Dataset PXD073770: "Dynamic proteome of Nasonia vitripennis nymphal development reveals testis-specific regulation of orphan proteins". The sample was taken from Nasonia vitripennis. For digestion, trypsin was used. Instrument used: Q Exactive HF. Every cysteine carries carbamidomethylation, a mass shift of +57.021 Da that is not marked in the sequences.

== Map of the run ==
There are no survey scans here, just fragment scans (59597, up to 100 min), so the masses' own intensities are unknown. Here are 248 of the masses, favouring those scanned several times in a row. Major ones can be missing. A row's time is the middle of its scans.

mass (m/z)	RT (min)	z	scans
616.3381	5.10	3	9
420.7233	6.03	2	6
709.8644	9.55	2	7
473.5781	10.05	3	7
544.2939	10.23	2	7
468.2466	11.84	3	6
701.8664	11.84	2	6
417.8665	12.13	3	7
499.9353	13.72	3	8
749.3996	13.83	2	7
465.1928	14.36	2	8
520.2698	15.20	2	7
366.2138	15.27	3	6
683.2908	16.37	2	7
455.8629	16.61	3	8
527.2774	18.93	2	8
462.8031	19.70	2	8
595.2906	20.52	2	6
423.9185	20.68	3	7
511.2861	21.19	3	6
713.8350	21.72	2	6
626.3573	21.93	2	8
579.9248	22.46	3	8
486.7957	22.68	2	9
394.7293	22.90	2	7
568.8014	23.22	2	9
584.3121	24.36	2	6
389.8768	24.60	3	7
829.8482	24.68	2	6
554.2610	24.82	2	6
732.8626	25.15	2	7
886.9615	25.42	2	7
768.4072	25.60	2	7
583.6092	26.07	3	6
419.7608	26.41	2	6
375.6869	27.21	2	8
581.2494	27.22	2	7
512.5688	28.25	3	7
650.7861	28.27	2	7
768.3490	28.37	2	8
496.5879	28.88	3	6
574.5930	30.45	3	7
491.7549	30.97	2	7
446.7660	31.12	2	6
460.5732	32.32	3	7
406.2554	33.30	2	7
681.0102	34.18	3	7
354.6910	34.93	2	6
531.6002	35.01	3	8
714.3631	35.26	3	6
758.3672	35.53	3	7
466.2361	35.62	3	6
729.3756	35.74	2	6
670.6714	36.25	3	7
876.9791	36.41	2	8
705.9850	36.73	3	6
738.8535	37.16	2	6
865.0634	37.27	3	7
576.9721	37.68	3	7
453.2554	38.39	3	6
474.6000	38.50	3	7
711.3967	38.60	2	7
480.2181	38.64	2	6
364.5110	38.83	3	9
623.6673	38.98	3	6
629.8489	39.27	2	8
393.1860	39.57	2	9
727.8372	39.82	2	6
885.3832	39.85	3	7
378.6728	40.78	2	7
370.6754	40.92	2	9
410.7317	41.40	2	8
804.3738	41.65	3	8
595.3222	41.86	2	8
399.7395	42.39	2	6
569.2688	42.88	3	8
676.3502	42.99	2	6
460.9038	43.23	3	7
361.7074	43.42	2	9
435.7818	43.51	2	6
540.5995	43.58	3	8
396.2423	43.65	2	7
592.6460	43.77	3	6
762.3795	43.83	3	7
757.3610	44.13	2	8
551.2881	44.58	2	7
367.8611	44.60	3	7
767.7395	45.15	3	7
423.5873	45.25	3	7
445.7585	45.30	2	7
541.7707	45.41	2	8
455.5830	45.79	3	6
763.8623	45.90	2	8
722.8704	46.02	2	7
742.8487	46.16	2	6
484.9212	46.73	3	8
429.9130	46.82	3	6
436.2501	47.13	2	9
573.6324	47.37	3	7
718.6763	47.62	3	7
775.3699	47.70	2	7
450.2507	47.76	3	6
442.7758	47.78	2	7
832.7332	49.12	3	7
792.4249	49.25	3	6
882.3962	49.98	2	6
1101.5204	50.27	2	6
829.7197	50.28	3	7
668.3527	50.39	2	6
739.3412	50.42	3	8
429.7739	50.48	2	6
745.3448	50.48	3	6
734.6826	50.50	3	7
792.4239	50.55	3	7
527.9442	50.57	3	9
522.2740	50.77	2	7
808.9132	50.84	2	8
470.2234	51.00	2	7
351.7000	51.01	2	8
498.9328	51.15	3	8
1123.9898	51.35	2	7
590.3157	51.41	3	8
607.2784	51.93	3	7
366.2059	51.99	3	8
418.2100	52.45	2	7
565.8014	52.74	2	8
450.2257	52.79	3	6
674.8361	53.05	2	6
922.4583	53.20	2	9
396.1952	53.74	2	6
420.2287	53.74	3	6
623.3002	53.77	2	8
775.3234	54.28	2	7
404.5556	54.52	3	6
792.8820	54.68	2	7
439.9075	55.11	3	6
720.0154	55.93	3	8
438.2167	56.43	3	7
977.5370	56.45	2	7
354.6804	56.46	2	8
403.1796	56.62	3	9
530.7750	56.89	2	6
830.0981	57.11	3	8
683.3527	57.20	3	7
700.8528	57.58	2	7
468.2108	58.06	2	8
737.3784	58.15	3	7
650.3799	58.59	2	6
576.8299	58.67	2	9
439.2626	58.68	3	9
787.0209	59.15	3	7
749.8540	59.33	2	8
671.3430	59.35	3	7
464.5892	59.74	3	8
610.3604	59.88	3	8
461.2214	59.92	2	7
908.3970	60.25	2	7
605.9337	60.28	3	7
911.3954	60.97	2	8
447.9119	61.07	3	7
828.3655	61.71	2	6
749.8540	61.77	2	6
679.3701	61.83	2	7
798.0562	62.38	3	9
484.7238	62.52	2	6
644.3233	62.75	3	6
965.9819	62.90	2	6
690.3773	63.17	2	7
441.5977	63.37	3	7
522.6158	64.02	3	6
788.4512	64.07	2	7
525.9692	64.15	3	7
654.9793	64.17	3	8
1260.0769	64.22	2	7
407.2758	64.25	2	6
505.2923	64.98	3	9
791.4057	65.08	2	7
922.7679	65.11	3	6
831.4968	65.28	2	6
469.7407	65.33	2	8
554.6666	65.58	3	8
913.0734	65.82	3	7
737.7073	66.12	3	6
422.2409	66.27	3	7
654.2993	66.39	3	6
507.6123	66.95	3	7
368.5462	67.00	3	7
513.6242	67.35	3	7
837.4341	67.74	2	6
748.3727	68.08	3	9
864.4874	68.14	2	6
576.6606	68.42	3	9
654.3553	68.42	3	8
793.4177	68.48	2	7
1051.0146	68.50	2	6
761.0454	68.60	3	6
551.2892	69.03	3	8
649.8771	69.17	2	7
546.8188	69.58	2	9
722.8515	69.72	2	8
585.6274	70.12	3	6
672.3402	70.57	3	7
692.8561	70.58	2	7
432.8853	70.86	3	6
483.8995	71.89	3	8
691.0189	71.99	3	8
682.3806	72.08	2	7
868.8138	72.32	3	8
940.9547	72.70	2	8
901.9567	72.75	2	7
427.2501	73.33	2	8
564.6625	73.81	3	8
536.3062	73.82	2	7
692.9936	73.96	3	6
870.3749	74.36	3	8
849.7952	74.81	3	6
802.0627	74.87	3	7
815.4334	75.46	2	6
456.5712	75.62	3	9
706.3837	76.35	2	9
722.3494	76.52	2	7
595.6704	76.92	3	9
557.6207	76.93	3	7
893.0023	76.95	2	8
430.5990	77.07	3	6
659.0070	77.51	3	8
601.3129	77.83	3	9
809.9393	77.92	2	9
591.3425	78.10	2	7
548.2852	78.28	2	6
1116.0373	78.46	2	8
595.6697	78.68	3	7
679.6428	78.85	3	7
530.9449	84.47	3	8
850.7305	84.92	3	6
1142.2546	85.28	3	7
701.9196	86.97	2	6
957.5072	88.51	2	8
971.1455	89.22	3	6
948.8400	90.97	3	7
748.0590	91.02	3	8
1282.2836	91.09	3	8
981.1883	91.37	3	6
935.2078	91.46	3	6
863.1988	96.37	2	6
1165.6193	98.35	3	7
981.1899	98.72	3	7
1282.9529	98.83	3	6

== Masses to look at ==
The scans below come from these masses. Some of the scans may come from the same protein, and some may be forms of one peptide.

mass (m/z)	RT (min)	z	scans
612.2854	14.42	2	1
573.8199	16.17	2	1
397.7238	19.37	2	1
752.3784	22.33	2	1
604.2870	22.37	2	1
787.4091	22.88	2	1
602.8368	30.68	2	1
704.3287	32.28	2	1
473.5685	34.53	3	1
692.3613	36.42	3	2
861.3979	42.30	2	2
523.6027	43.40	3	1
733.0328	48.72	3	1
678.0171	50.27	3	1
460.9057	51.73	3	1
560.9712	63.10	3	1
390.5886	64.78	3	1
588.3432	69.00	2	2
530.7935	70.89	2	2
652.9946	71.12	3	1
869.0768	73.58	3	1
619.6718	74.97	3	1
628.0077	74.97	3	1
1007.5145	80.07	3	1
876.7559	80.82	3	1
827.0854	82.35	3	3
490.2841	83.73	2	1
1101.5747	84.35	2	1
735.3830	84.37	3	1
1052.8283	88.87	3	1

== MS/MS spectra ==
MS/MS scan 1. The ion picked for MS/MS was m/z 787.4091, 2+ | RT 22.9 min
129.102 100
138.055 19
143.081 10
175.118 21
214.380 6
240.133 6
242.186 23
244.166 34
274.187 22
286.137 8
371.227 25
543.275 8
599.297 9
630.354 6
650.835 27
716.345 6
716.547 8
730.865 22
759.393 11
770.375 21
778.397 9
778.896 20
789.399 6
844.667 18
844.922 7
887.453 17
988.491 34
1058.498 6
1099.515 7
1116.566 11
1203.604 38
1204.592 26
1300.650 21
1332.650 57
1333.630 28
Identified fragments: 175.118 is y1; 274.187 is y2; 630.354 is y5; 759.393 is y6; 887.453 is y7; 988.491 is y8; 1116.566 is y9; 1203.604 is y10; 1332.650 is y11; 730.865 is y12^2; 242.186 is b2; 371.227 is b3; 1058.498 is b9; 1300.650 is b11; 650.835 is b11^2; 778.397 is prec-H2O^2; 778.896 is prec-NH3^2
Likeliest peptide: LKESQTQENIEVR
Probability: 99%
Other possibilities: none in contention

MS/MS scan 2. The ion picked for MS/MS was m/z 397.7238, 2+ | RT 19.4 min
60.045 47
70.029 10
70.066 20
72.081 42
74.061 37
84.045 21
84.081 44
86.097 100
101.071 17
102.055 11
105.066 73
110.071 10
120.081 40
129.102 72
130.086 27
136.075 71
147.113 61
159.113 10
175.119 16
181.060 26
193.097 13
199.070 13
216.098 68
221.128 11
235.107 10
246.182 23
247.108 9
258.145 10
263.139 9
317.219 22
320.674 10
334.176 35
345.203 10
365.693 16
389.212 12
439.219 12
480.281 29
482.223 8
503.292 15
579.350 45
Identified fragments: 147.113 is y1; 246.182 is y2; 317.219 is y3; 480.281 is y4; 579.350 is y5; 216.098 is b2; 129.102 is y1-H2O; 130.086 is y1-NH3; 199.070 is b2-NH3; 60.045 is a1; 389.212 is prec-NH3^2; 235.107 is internal YA; 263.139 is internal VY; 334.176 is internal VYA; 72.081 is imm V; 84.045 is imm Q-NH3; 84.081 is imm K-NH3; 101.071 is imm Q; 136.075 is imm Y
Likeliest peptide: SQVYAVK
Probability: 99%
Other possibilities: none in contention

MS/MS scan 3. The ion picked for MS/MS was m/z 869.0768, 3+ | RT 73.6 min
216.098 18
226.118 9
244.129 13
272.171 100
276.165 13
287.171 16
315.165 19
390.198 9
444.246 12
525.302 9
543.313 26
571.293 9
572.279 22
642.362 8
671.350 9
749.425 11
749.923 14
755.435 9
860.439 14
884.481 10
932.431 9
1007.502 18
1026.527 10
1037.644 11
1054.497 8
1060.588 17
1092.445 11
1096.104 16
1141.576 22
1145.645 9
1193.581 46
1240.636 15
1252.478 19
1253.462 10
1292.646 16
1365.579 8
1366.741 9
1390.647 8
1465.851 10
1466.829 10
Identified fragments: 272.171 is y2; 572.279 is y6; 671.350 is y7; 932.431 is y9; 1092.445 is y10; 1252.478 is y11; 1365.579 is y12; 755.435 is b7; 884.481 is b8; 1026.527 is b10; 1141.576 is b11; 571.293 is b11^2; 1240.636 is b12; 244.129 is a3
Likeliest peptide: AAEKELLEAADVICCTCVGAGDPR
Probability: 90%
Other possibilities: none in contention
Further peaks fit a co-eluting peptide: VTDKVWFDIEIGGEK (2+, m/z 868.45): 390.198 is y4; 444.246 is b4; 543.313 is b5; 860.439 is y8; 1007.502 is y9; 1193.581 is y10

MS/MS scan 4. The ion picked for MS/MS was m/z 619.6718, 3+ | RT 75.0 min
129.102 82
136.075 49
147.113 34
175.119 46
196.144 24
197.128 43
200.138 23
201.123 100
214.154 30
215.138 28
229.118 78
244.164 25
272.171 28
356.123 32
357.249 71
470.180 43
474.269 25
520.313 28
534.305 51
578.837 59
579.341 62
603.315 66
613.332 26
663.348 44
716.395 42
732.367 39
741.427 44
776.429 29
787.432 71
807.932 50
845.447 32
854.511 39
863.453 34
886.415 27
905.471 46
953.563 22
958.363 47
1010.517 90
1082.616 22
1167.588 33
Identified fragments: 175.119 is y1; 732.367 is y5; 845.447 is y6; 807.932 is y13^2; 214.154 is a2; 613.332 is prec-H2O^3
Likeliest peptide: QISAQQINKLEELWR selected as M+1
Probability: 85%
Other possibilities: anything else (15%)

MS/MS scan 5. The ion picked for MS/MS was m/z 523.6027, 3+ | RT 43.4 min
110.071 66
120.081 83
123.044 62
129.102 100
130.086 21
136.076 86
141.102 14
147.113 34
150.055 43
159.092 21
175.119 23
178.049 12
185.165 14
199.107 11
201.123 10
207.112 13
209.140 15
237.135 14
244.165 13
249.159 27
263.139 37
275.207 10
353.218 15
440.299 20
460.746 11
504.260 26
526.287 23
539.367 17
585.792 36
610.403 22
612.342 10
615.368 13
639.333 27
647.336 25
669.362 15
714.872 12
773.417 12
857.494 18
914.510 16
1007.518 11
Identified fragments: 147.113 is y1; 244.165 is y2; 773.417 is y7; 460.746 is y8^2; 1007.518 is y9; 504.260 is y9^2; 585.792 is y10^2; 129.102 is y1-H2O; 130.086 is y1-NH3; 120.081 is imm F; 136.076 is imm Y
Likeliest peptide: EGLVYSFNGEKTPK
Probability: 90%
Other possibilities: none in contention

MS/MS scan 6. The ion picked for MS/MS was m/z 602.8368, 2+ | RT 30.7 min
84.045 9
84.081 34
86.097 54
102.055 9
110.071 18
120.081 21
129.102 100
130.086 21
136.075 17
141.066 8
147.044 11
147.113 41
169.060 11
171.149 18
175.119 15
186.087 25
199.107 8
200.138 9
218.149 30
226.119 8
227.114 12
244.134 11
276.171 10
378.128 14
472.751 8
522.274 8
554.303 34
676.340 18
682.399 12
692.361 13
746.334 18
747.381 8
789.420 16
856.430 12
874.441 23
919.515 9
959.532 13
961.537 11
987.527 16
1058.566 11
Identified fragments: 147.113 is y1; 218.149 is y2; 961.537 is y9; 676.340 is b6; 874.441 is b8; 987.527 is b9; 1058.566 is b10; 129.102 is y1-H2O; 130.086 is y1-NH3; 200.138 is y2-H2O; 227.114 is b2-NH3; 856.430 is b8-H2O; 959.532 is a9; 84.081 is imm K-NH3; 86.097 is imm L/I; 120.081 is imm F
Likeliest peptide: SRPSTFPTIAK
Probability: 99%
Other possibilities: none in contention

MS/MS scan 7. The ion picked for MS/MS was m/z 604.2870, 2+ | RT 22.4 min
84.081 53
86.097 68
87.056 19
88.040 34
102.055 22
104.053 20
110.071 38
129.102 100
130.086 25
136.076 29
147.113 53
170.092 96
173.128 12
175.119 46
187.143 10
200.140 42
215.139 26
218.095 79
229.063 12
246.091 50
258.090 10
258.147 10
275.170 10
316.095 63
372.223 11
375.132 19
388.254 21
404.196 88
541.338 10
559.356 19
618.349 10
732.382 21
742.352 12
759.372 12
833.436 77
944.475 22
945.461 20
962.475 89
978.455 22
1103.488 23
Identified fragments: 147.113 is y1; 275.170 is y2; 388.254 is y3; 618.349 is y5; 732.382 is y6; 833.436 is y7; 962.475 is y8; 246.091 is b2; 375.132 is b3; 129.102 is y1-H2O; 130.086 is y1-NH3; 258.147 is y2-NH3; 944.475 is y8-H2O; 229.063 is b2-NH3; 87.056 is a1; 218.095 is a2; 84.081 is imm K-NH3; 86.097 is imm L/I; 102.055 is imm E; 104.053 is imm M
Likeliest peptide: NMETNTELQK
Probability: 99%
Other possibilities: none in contention

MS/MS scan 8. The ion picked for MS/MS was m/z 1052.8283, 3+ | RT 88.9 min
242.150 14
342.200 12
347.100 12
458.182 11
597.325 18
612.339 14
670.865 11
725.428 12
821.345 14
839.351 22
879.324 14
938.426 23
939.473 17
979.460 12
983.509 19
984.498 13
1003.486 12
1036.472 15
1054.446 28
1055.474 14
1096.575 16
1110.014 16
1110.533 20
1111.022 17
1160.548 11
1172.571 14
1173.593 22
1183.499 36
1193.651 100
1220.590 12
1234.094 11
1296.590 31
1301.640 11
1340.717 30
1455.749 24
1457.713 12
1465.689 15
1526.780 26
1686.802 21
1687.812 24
Identified fragments: 612.339 is y5; 725.428 is y6; 983.509 is y8; 1096.575 is y9; 1193.651 is y10; 597.325 is y10^2; 1340.717 is y11; 670.865 is y11^2; 1455.749 is y12; 1526.780 is y13; 1686.802 is y14; 979.460 is y17^2; 1036.472 is y18^2; 1110.014 is y19^2; 458.182 is b5; 839.351 is b8; 938.426 is b9; 821.345 is b8-H2O; 242.150 is internal LQ; 347.100 is internal CAD; 1687.812 is y14+i
Likeliest peptide: VGGEDSFFVFNGDVCADFPLEELLQSHK
Probability: 90%
Other possibilities: none in contention

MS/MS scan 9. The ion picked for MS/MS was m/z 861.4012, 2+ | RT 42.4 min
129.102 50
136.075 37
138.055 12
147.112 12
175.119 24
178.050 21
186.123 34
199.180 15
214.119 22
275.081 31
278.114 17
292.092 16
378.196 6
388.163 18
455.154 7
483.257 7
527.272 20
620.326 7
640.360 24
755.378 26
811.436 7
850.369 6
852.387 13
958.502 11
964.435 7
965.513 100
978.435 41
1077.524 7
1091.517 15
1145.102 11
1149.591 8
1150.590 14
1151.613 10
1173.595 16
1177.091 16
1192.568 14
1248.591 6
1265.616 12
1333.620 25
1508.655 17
Identified fragments: 147.112 is y1; 378.196 is y4; 620.326 is y6; 850.369 is y8; 978.435 is y10; 1091.517 is y11; 1192.568 is y12; 1508.655 is y15; 214.119 is b2; 129.102 is y1-H2O; 186.123 is a2; 852.387 is prec-H2O^2
Likeliest peptide: NVSNDTLGADDLESGSK
Probability: 90%
Other possibilities: none in contention

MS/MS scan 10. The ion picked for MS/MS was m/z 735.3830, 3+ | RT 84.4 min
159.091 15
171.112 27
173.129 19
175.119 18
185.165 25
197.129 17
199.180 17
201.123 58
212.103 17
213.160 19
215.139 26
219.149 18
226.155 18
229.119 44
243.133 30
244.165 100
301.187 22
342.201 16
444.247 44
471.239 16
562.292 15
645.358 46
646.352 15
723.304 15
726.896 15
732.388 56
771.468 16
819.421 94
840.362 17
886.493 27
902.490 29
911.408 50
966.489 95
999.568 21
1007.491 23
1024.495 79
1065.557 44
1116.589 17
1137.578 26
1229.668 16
Identified fragments: 244.165 is y2; 645.358 is y7; 732.388 is y8; 819.421 is y9; 966.489 is y10; 1065.557 is y11; 171.112 is b2; 911.408 is b9; 1024.495 is b10; 1137.578 is b11; 226.155 is y2-H2O; 185.165 is internal IV-CO; 201.123 is internal VE-CO; 212.103 is internal NP; 213.160 is internal IV; 229.119 is internal VE
Likeliest peptide: AVENPDDVALIVFSSGSSGLPK selected as M+2
Probability: 90%
Other possibilities: none in contention

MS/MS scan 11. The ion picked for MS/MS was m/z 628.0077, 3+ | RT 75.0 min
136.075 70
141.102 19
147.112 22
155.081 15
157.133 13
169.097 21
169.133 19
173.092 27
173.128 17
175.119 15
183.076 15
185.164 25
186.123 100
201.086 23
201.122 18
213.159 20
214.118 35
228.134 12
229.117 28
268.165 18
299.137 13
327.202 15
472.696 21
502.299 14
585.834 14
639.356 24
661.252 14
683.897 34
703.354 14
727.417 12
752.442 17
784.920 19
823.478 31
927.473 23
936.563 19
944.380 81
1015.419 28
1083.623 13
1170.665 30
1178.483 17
Identified fragments: 147.112 is y1; 502.299 is y4; 639.356 is y5; 752.442 is y6; 823.478 is y7; 936.563 is y8; 1083.623 is y9; 1170.665 is y10; 585.834 is y10^2; 683.897 is y12^2; 727.417 is y13^2; 784.920 is y14^2; 201.086 is b2; 183.076 is b2-H2O; 173.092 is a2
Likeliest peptide: EAIDSPVSFLALHNQIK
Probability: 99%
Other possibilities: none in contention
Further peaks fit a co-eluting peptide: NVLVEFYAPWCGHCK (3+, m/z 627.29): 214.118 is b2; 327.202 is b3; 661.252 is y5; 944.380 is y7; 1015.419 is y8; 1178.483 is y9

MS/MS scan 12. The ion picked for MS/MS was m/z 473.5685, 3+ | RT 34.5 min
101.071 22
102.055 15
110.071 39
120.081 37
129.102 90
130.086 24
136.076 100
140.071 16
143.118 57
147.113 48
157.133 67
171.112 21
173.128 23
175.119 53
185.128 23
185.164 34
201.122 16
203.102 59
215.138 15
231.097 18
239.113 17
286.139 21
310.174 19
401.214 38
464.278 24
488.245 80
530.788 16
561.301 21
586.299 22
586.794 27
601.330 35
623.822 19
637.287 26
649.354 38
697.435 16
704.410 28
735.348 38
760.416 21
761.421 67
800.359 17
Identified fragments: 175.119 is y1; 401.214 is y3; 488.245 is y4; 601.330 is y5; 239.113 is b2; 637.287 is b6-H2O; 800.359 is b7-H2O; 102.055 is imm E; 110.071 is imm H; 136.076 is imm Y
Likeliest peptide: THDTISYISPER
Probability: 90%
Other possibilities: none in contention

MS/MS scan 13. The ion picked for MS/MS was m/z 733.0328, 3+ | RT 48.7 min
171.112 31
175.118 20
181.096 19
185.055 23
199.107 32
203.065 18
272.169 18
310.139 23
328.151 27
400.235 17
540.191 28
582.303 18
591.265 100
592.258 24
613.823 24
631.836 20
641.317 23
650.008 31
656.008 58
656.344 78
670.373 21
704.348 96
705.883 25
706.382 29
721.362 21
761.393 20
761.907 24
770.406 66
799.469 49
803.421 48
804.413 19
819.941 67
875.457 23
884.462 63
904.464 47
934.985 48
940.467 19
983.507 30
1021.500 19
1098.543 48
Identified fragments: -
Likeliest peptide: none found

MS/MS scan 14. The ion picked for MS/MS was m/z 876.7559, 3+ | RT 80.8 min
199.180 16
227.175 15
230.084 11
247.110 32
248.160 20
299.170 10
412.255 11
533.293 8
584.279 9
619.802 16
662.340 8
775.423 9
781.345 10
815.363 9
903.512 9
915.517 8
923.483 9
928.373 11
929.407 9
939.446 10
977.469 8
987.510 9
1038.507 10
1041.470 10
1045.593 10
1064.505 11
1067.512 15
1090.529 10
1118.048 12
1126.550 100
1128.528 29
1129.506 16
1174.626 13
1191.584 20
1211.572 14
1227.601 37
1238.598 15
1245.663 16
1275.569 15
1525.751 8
Identified fragments: 248.160 is y2; 533.293 is y5; 662.340 is y6; 775.423 is y7; 903.512 is y8; 1045.593 is y10; 1174.626 is y11; 1245.663 is y12; 987.510 is y19^2; 1067.512 is y20^2; 1118.048 is y21^2; 1191.584 is y22^2; 247.110 is b2
Likeliest peptide: VM(+15.99)FTCENAAETLAEAAKLEGIDTK
Probability: 99%
Other possibilities: none in contention
Further peaks fit a co-eluting peptide: LLANLTPTLSYDQFR (2+, m/z 876.47): 227.175 is b2; 412.255 is b4; 815.363 is y6; 1126.550 is y9; 1227.601 is y10

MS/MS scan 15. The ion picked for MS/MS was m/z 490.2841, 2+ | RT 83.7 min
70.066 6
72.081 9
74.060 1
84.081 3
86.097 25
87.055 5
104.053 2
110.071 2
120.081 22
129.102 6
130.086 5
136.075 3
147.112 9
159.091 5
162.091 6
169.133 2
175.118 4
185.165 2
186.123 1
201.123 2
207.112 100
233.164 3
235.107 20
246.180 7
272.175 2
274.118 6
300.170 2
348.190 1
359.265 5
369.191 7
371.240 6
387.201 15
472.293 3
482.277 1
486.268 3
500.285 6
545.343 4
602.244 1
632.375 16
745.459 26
Identified fragments: 147.112 is y1; 246.180 is y2; 359.265 is y3; 545.343 is y4; 632.375 is y5; 745.459 is y6; 235.107 is b2; 348.190 is b3; 129.102 is y1-H2O; 130.086 is y1-NH3; 207.112 is a2; 201.123 is internal LS; 272.175 is internal WL-CO; 274.118 is internal SW; 300.170 is internal WL; 369.191 is internal LSW-H2O; 387.201 is internal LSW; 486.268 is internal SWLV; 500.285 is internal LSWL; 72.081 is imm V; 84.081 is imm K-NH3; 86.097 is imm L/I; 120.081 is imm F; 159.091 is imm W
Likeliest peptide: SFLSWLVK
Probability: 99%
Other possibilities: none in contention

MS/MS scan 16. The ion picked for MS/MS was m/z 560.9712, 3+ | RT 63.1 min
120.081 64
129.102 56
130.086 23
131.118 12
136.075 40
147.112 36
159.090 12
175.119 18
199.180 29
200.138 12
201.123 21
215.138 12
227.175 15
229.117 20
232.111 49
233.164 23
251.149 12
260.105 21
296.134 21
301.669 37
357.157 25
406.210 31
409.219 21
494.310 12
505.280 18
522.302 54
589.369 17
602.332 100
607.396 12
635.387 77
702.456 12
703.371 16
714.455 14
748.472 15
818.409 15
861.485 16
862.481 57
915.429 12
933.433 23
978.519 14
Identified fragments: 147.112 is y1; 406.210 is y3; 505.280 is y4; 602.332 is y5; 301.669 is y5^2; 703.371 is y6; 818.409 is y7; 933.433 is y8; 296.134 is b3; 409.219 is b4; 522.302 is b5; 635.387 is b6; 748.472 is b7; 978.519 is b9; 129.102 is y1-H2O; 130.086 is y1-NH3; 915.429 is y8-H2O; 494.310 is a5; 199.180 is internal LL-CO; 201.123 is internal ID-CO; 227.175 is internal LL; 229.117 is internal ID; 232.111 is internal VC-CO; 251.149 is internal HL; 260.105 is internal VC; 357.157 is internal PVC
Likeliest peptide: TGHLLLIDDTPVCVK
Probability: 99%
Other possibilities: none in contention

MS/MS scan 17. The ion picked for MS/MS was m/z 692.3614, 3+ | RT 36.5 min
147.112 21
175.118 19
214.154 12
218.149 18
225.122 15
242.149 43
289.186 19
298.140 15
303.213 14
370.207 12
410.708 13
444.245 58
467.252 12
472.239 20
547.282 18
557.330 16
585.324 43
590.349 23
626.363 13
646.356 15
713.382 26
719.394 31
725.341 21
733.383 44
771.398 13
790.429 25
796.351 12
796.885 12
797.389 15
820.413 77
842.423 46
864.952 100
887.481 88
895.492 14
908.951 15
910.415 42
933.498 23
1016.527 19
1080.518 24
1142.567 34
Identified fragments: 175.118 is y1; 303.213 is y2; 547.282 is y4; 646.356 is y5; 733.383 is y6; 820.413 is y7; 410.708 is y7^2; 933.498 is y8; 467.252 is y8^2; 796.885 is y14^2; 242.149 is b2; 370.207 is b3; 1142.567 is b10; 908.951 is y16-NH3^2; 225.122 is b2-NH3; 214.154 is a2; 472.239 is internal VDEK; 797.389 is y14^2+i
Likeliest peptide: LQQLKDETGELSSVDEKR
Probability: 99%
Other possibilities: none in contention

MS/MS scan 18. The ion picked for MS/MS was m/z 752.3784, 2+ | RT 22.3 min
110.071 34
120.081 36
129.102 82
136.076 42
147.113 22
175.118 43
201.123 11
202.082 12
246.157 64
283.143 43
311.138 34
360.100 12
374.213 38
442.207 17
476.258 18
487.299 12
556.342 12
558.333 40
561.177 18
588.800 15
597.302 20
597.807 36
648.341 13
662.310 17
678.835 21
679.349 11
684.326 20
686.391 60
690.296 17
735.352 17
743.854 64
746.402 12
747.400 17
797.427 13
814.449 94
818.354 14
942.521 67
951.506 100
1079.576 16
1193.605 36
Identified fragments: 175.118 is y1; 246.157 is y2; 374.213 is y3; 487.299 is y4; 558.333 is y5; 686.391 is y6; 814.449 is y7; 951.506 is y8; 476.258 is y8^2; 1079.576 is y9; 1193.605 is y10; 597.302 is y10^2; 678.835 is y11^2; 311.138 is b2; 690.296 is b5; 818.354 is b6; 797.427 is y7-NH3; 588.800 is y10-NH3^2; 283.143 is a2; 743.854 is prec-NH3^2; 110.071 is imm H; 120.081 is imm F; 136.076 is imm Y
Likeliest peptide: FYNQHQQALQAR
Probability: 99%
Other possibilities: none in contention

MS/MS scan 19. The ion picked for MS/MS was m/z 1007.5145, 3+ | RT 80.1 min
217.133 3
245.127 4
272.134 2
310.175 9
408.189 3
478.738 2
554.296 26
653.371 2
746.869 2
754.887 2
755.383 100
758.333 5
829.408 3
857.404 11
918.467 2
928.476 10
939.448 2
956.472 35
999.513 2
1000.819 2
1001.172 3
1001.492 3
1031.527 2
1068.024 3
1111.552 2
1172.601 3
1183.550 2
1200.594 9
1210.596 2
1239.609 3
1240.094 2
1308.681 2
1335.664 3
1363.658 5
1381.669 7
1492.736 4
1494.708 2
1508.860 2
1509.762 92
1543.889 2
Identified fragments: -
Likeliest peptide: unknown

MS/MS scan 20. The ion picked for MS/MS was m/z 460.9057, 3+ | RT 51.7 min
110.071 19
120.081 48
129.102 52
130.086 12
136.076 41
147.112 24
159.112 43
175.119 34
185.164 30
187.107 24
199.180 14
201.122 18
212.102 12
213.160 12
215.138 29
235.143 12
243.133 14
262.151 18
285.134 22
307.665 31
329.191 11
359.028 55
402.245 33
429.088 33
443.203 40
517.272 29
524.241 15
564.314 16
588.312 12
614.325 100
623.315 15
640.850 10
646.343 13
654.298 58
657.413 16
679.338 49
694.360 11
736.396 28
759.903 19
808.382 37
Identified fragments: 175.119 is y1; 402.245 is y3; 517.272 is y4; 614.325 is y5; 307.665 is y5^2; 285.134 is b2; 443.203 is b4; 654.298 is b6; 110.071 is imm H; 120.081 is imm F
Likeliest peptide: HFSAPNLPDLNR
Probability: 99%
Other possibilities: none in contention

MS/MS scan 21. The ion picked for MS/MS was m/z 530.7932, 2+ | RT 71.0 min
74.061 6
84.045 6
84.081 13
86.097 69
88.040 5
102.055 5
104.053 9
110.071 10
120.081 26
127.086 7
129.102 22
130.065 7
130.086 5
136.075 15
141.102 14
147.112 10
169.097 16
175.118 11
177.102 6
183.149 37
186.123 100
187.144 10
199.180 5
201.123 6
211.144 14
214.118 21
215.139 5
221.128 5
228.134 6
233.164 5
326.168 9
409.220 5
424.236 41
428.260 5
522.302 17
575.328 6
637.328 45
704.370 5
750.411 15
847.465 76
Identified fragments: 175.118 is y1; 409.220 is y3; 522.302 is y4; 637.328 is y5; 750.411 is y6; 847.465 is y7; 424.236 is y7^2; 214.118 is b2; 186.123 is a2; 183.149 is internal PI-CO; 211.144 is internal PI; 326.168 is internal PID; 86.097 is imm L/I; 88.040 is imm D; 120.081 is imm F
Likeliest peptide: NVPIDIFSR
Probability: 99%
Other possibilities: none in contention

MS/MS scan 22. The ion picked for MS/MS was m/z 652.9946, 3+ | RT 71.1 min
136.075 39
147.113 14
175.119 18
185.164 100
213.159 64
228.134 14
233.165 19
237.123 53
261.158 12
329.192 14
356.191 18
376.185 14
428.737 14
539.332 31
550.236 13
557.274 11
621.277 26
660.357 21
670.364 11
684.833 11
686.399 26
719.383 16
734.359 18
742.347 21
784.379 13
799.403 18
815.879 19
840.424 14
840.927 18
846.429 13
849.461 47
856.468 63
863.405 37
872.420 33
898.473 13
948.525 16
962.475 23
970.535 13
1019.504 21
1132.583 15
Identified fragments: -
Likeliest peptide: no reliable match

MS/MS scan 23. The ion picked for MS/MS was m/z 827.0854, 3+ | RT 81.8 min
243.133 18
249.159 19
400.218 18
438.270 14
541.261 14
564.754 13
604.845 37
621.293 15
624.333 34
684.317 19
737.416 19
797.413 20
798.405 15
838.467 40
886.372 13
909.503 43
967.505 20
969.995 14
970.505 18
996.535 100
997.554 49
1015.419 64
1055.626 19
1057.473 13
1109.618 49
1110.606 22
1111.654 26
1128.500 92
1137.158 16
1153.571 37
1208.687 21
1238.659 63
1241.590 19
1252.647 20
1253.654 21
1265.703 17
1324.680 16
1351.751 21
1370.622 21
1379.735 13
Identified fragments: 438.270 is y3; 624.333 is y5; 737.416 is y6; 838.467 is y7; 909.503 is y8; 996.535 is y9; 1109.618 is y10; 1238.659 is y11; 1351.751 is y12; 969.995 is y17^2; 541.261 is b6; 886.372 is b9; 1015.419 is b10; 1128.500 is b11; 1241.590 is b12; 1370.622 is b13; 243.133 is internal EL; 970.505 is y17^2+i
Likeliest peptide: APGSEVTEDELIELSATLGEYKK
Probability: 95%
Other possibilities: none in contention

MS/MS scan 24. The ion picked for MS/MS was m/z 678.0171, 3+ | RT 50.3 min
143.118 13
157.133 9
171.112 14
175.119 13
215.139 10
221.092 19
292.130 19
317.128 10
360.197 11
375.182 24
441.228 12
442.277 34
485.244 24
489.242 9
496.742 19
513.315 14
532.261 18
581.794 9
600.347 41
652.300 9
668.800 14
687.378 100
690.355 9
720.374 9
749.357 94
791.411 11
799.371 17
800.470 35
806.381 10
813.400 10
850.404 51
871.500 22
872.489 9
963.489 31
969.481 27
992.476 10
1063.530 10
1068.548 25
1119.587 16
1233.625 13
Identified fragments: 175.119 is y1; 360.197 is y3; 489.242 is y4; 652.300 is y5; 749.357 is y6; 375.182 is y6^2; 850.404 is y7; 963.489 is y8; 1119.587 is y10; 317.128 is b3; 799.371 is b7; 969.481 is b9; 485.244 is b9^2; 1068.548 is b10; 143.118 is internal IG-CO; 171.112 is internal IG; 215.139 is internal IT
Likeliest peptide: CGVKPEQIGVITPYEGQR selected as M+1
Probability: 99%
Other possibilities: none in contention

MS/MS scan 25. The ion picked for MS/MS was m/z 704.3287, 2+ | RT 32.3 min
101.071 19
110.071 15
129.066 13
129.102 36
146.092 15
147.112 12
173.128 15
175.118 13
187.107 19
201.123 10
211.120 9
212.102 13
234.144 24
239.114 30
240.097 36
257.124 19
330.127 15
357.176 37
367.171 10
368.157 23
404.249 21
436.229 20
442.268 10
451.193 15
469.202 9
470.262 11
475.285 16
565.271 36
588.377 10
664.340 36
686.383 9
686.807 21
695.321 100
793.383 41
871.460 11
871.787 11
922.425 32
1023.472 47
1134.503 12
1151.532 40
Identified fragments: 175.118 is y1; 436.229 is y3; 565.271 is y4; 664.340 is y5; 793.383 is y6; 922.425 is y7; 1023.472 is y8; 1151.532 is y9; 257.124 is b2; 1134.503 is y9-NH3; 239.114 is b2-H2O; 240.097 is b2-NH3; 367.171 is b3-H2O; 368.157 is b3-NH3; 469.202 is b4-NH3; 101.071 is a1; 695.321 is prec-H2O^2
Likeliest peptide: QQQTEEVENFR
Probability: 99%
Other possibilities: none in contention

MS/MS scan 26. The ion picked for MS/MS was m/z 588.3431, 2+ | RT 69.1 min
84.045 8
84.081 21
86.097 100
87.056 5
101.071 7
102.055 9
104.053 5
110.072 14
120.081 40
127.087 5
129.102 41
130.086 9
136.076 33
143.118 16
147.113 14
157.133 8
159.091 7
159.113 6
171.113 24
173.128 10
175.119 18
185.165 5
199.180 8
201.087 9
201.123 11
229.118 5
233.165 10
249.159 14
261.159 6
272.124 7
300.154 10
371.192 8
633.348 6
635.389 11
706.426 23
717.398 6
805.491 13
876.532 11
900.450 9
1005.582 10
Identified fragments: 175.119 is y1; 635.389 is y5; 706.426 is y6; 805.491 is y7; 876.532 is y8; 1005.582 is y9; 171.113 is b2; 300.154 is b3; 371.192 is b4; 143.118 is a2; 201.087 is internal AE; 233.165 is internal FL-CO; 261.159 is internal FL; 272.124 is internal AEA; 84.045 is imm E-H2O; 86.097 is imm L/I; 102.055 is imm E; 120.081 is imm F
Likeliest peptide: VAEAVATFLVR
Probability: 99%
Other possibilities: none in contention

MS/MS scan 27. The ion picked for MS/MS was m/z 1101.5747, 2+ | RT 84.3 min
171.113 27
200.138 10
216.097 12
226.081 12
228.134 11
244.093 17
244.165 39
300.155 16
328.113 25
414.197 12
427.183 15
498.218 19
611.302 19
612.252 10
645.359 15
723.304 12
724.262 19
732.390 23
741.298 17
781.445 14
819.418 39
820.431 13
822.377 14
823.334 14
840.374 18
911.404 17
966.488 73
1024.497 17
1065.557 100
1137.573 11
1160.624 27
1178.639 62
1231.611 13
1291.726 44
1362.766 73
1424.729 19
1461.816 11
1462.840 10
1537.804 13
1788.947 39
Identified fragments: 244.165 is y2; 645.359 is y7; 732.390 is y8; 819.418 is y9; 966.488 is y10; 1065.557 is y11; 1178.639 is y12; 1291.726 is y13; 1362.766 is y14; 1461.816 is y15; 1788.947 is y18; 171.113 is b2; 300.155 is b3; 414.197 is b4; 741.298 is b7; 840.374 is b8; 911.404 is b9; 1024.497 is b10; 1137.573 is b11; 1160.624 is y12-H2O; 823.334 is b8-NH3; 216.097 is internal EN-CO; 226.081 is internal EN-H2O; 244.093 is internal EN; 328.113 is internal PDD; 427.183 is internal PDDV; 498.218 is internal PDDVA; 611.302 is internal PDDVAL
Likeliest peptide: AVENPDDVALIVFSSGSSGLPK
Probability: 90%
Other possibilities: none in contention

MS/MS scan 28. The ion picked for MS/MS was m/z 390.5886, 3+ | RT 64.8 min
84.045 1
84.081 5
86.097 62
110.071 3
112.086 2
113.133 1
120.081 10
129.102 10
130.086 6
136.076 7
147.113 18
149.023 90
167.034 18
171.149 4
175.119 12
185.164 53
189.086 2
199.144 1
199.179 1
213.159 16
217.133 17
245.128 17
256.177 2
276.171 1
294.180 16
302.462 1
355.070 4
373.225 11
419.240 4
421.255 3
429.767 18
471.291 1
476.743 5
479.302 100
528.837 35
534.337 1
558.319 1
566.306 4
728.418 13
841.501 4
Identified fragments: 175.119 is y1; 419.240 is y3; 373.225 is y6^2; 429.767 is y7^2; 479.302 is y8^2; 528.837 is y9^2; 213.159 is b2; 728.418 is y6-NH3; 841.501 is y7-NH3; 421.255 is y7-NH3^2; 185.164 is a2; 171.149 is internal VV-CO; 199.144 is internal VV; 217.133 is internal PF-CO; 245.128 is internal PF; 86.097 is imm L/I; 112.086 is imm R-NH3; 120.081 is imm F
Likeliest peptide: LVVLGIRPFR
Probability: 99%
Other possibilities: none in contention

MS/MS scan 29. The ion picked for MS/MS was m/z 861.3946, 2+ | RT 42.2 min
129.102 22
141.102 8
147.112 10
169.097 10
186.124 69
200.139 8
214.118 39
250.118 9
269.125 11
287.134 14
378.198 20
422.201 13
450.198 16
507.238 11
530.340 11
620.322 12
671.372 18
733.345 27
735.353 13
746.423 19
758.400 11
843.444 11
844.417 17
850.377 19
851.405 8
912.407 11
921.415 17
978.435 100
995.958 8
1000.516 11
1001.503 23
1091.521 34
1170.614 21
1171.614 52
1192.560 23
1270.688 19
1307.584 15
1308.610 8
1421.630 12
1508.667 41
The same precursor as scan 9 and at about the same time. Recurring here: that scan's y1, y4, y6, y8, y10, y11, y12 and y15.
Identified fragments: 147.112 is y1; 378.198 is y4; 507.238 is y5; 620.322 is y6; 735.353 is y7; 850.377 is y8; 921.415 is y9; 978.435 is y10; 1091.521 is y11; 1192.560 is y12; 1307.584 is y13; 1421.630 is y14; 1508.667 is y15; 214.118 is b2; 129.102 is y1-H2O; 186.124 is a2
Likeliest peptide: NVSNDTLGADDLESGSK
Probability: 99%
Other possibilities: none in contention

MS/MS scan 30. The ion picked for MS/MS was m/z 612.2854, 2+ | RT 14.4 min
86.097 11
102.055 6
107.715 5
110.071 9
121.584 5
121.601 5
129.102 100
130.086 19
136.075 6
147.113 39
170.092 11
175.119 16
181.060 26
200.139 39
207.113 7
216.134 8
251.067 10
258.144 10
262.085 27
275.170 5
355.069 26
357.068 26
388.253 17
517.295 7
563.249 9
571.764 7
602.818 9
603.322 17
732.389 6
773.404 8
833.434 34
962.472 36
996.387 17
Against scan 7, the neutral mass is about 16.00 Da heavier. The peaks in common include scan 7's y1, y2, y3, y6, y7 and y8. Shifted by that mass: scan 7's b2 to 262.085.
Identified fragments: 147.113 is y1; 275.170 is y2; 388.253 is y3; 517.295 is y4; 732.389 is y6; 833.434 is y7; 962.472 is y8; 262.085 is b2; 129.102 is y1-H2O; 130.086 is y1-NH3; 258.144 is y2-NH3; 86.097 is imm L/I; 102.055 is imm E
Likeliest peptide: NM(+15.99)ETNTELQK
Probability: 99%
Other possibilities: none in contention

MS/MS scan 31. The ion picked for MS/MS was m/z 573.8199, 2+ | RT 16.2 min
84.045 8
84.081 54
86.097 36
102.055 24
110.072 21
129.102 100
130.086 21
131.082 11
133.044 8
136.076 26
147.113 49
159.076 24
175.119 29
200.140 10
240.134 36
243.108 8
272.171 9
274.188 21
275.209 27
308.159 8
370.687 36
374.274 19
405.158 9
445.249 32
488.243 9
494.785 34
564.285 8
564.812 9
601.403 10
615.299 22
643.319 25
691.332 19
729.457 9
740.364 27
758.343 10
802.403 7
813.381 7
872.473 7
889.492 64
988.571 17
Identified fragments: 147.113 is y1; 275.209 is y2; 374.274 is y3; 601.403 is y5; 729.457 is y6; 889.492 is y7; 445.249 is y7^2; 988.571 is y8; 494.785 is y8^2; 159.076 is b2; 129.102 is y1-H2O; 130.086 is y1-NH3; 872.473 is y7-NH3; 240.134 is b3-H2O; 131.082 is a2; 564.812 is prec-H2O^2; 243.108 is internal QN; 84.045 is imm Q-NH3; 84.081 is imm K-NH3; 86.097 is imm L/I; 133.044 is imm C(cam)
Likeliest peptide: GTVCQNIVKK
Probability: 99%
Other possibilities: none in contention

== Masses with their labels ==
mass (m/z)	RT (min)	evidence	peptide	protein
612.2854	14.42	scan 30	NM(+15.99)ETNTELQK	DNA helicase (A0A7M7GE33)
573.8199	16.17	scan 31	GTVCQNIVKK	UMP-CMP kinase (A0A7M7IPG5)
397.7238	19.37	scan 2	SQVYAVK	DNA helicase (A0A7M7GE33)
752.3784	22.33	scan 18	FYNQHQQALQAR	DNA helicase (A0A7M7GE33)
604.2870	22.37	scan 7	NMETNTELQK	DNA helicase (A0A7M7GE33)
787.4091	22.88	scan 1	LKESQTQENIEVR	DNA helicase (A0A7M7GE33)
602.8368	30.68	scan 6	SRPSTFPTIAK	Protein phosphatase methylesterase 1 (A0A7M7QTY1)
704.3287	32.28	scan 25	QQQTEEVENFR	Luciferin 4-monooxygenase (A0A7M7LKS2)
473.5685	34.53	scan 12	THDTISYISPER	DNA helicase (A0A7M7GE33)
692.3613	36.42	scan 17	LQQLKDETGELSSVDEKR	DNA helicase (A0A7M7GE33)
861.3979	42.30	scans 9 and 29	NVSNDTLGADDLESGSK	Protein phosphatase methylesterase 1 (A0A7M7QTY1)
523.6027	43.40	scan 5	EGLVYSFNGEKTPK	UMP-CMP kinase (A0A7M7IPG5)
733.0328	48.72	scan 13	unknown	-
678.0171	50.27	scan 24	CGVKPEQIGVITPYEGQR selected as M+1	DNA helicase (A0A7M7GE33)
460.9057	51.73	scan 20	HFSAPNLPDLNR	DNA helicase (A0A7M7GE33)
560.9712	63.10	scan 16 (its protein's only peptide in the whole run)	TGHLLLIDDTPVCVK	Uncharacterized protein (A0A7M7G1C4) (rests on one peptide)
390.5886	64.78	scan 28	LVVLGIRPFR	DNA helicase (A0A7M7GE33)
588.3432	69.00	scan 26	VAEAVATFLVR	Protein phosphatase methylesterase 1 (A0A7M7QTY1)
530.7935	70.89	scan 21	NVPIDIFSR	DNA helicase (A0A7M7GE33)
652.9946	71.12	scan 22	unknown	-
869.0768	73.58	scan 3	AAEKELLEAADVICCTCVGAGDPR	DNA helicase (A0A7M7GE33)
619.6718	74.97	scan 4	QISAQQINKLEELWR selected as M+1	DNA helicase (A0A7M7GE33)
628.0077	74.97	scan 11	EAIDSPVSFLALHNQIK	DNA helicase (A0A7M7GE33)
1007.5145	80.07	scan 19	unknown	-
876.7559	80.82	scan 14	VM(+15.99)FTCENAAETLAEAAKLEGIDTK	Luciferin 4-monooxygenase (A0A7M7LKS2)
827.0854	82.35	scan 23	APGSEVTEDELIELSATLGEYKK	Luciferin 4-monooxygenase (A0A7M7LKS2)
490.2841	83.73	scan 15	SFLSWLVK	DNA helicase (A0A7M7GE33)
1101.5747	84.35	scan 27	AVENPDDVALIVFSSGSSGLPK	Luciferin 4-monooxygenase (A0A7M7LKS2)
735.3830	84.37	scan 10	AVENPDDVALIVFSSGSSGLPK selected as M+2	Luciferin 4-monooxygenase (A0A7M7LKS2)
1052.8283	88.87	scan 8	VGGEDSFFVFNGDVCADFPLEELLQSHK	Uncharacterized protein (A0A7M7GDB1)

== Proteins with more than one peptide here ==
- Scans 1, 2, 3, 4, 7, 11, 12, 15, 17, 18, 20, 21, 24, 28 and 30: 14 peptides of DNA helicase (A0A7M7GE33). These scans cover residues 222-229, 241-255, 305-317, 447-465, 535-579, 586-609, 673-682, 768-785, 952-972 and 997-1008 of its 1127 residues.
- Scans 5 and 31: 2 peptides of UMP-CMP kinase (A0A7M7IPG5). These scans cover residues 55-64 and 205-218 of its 233 residues.
- Scans 6, 9, 26 and 29: 3 peptides of Protein phosphatase methylesterase 1 (116415689, A0A7M7QTY1). These scans cover residues 189-199, 226-242 and 355-365 of its 382 residues.
- Scans 10, 14, 23, 25 and 27: 4 peptides of Luciferin 4-monooxygenase (100678103, A0A7M7LKS2). These scans cover residues 133-156, 175-185, 188-209 and 486-508 of its 542 residues.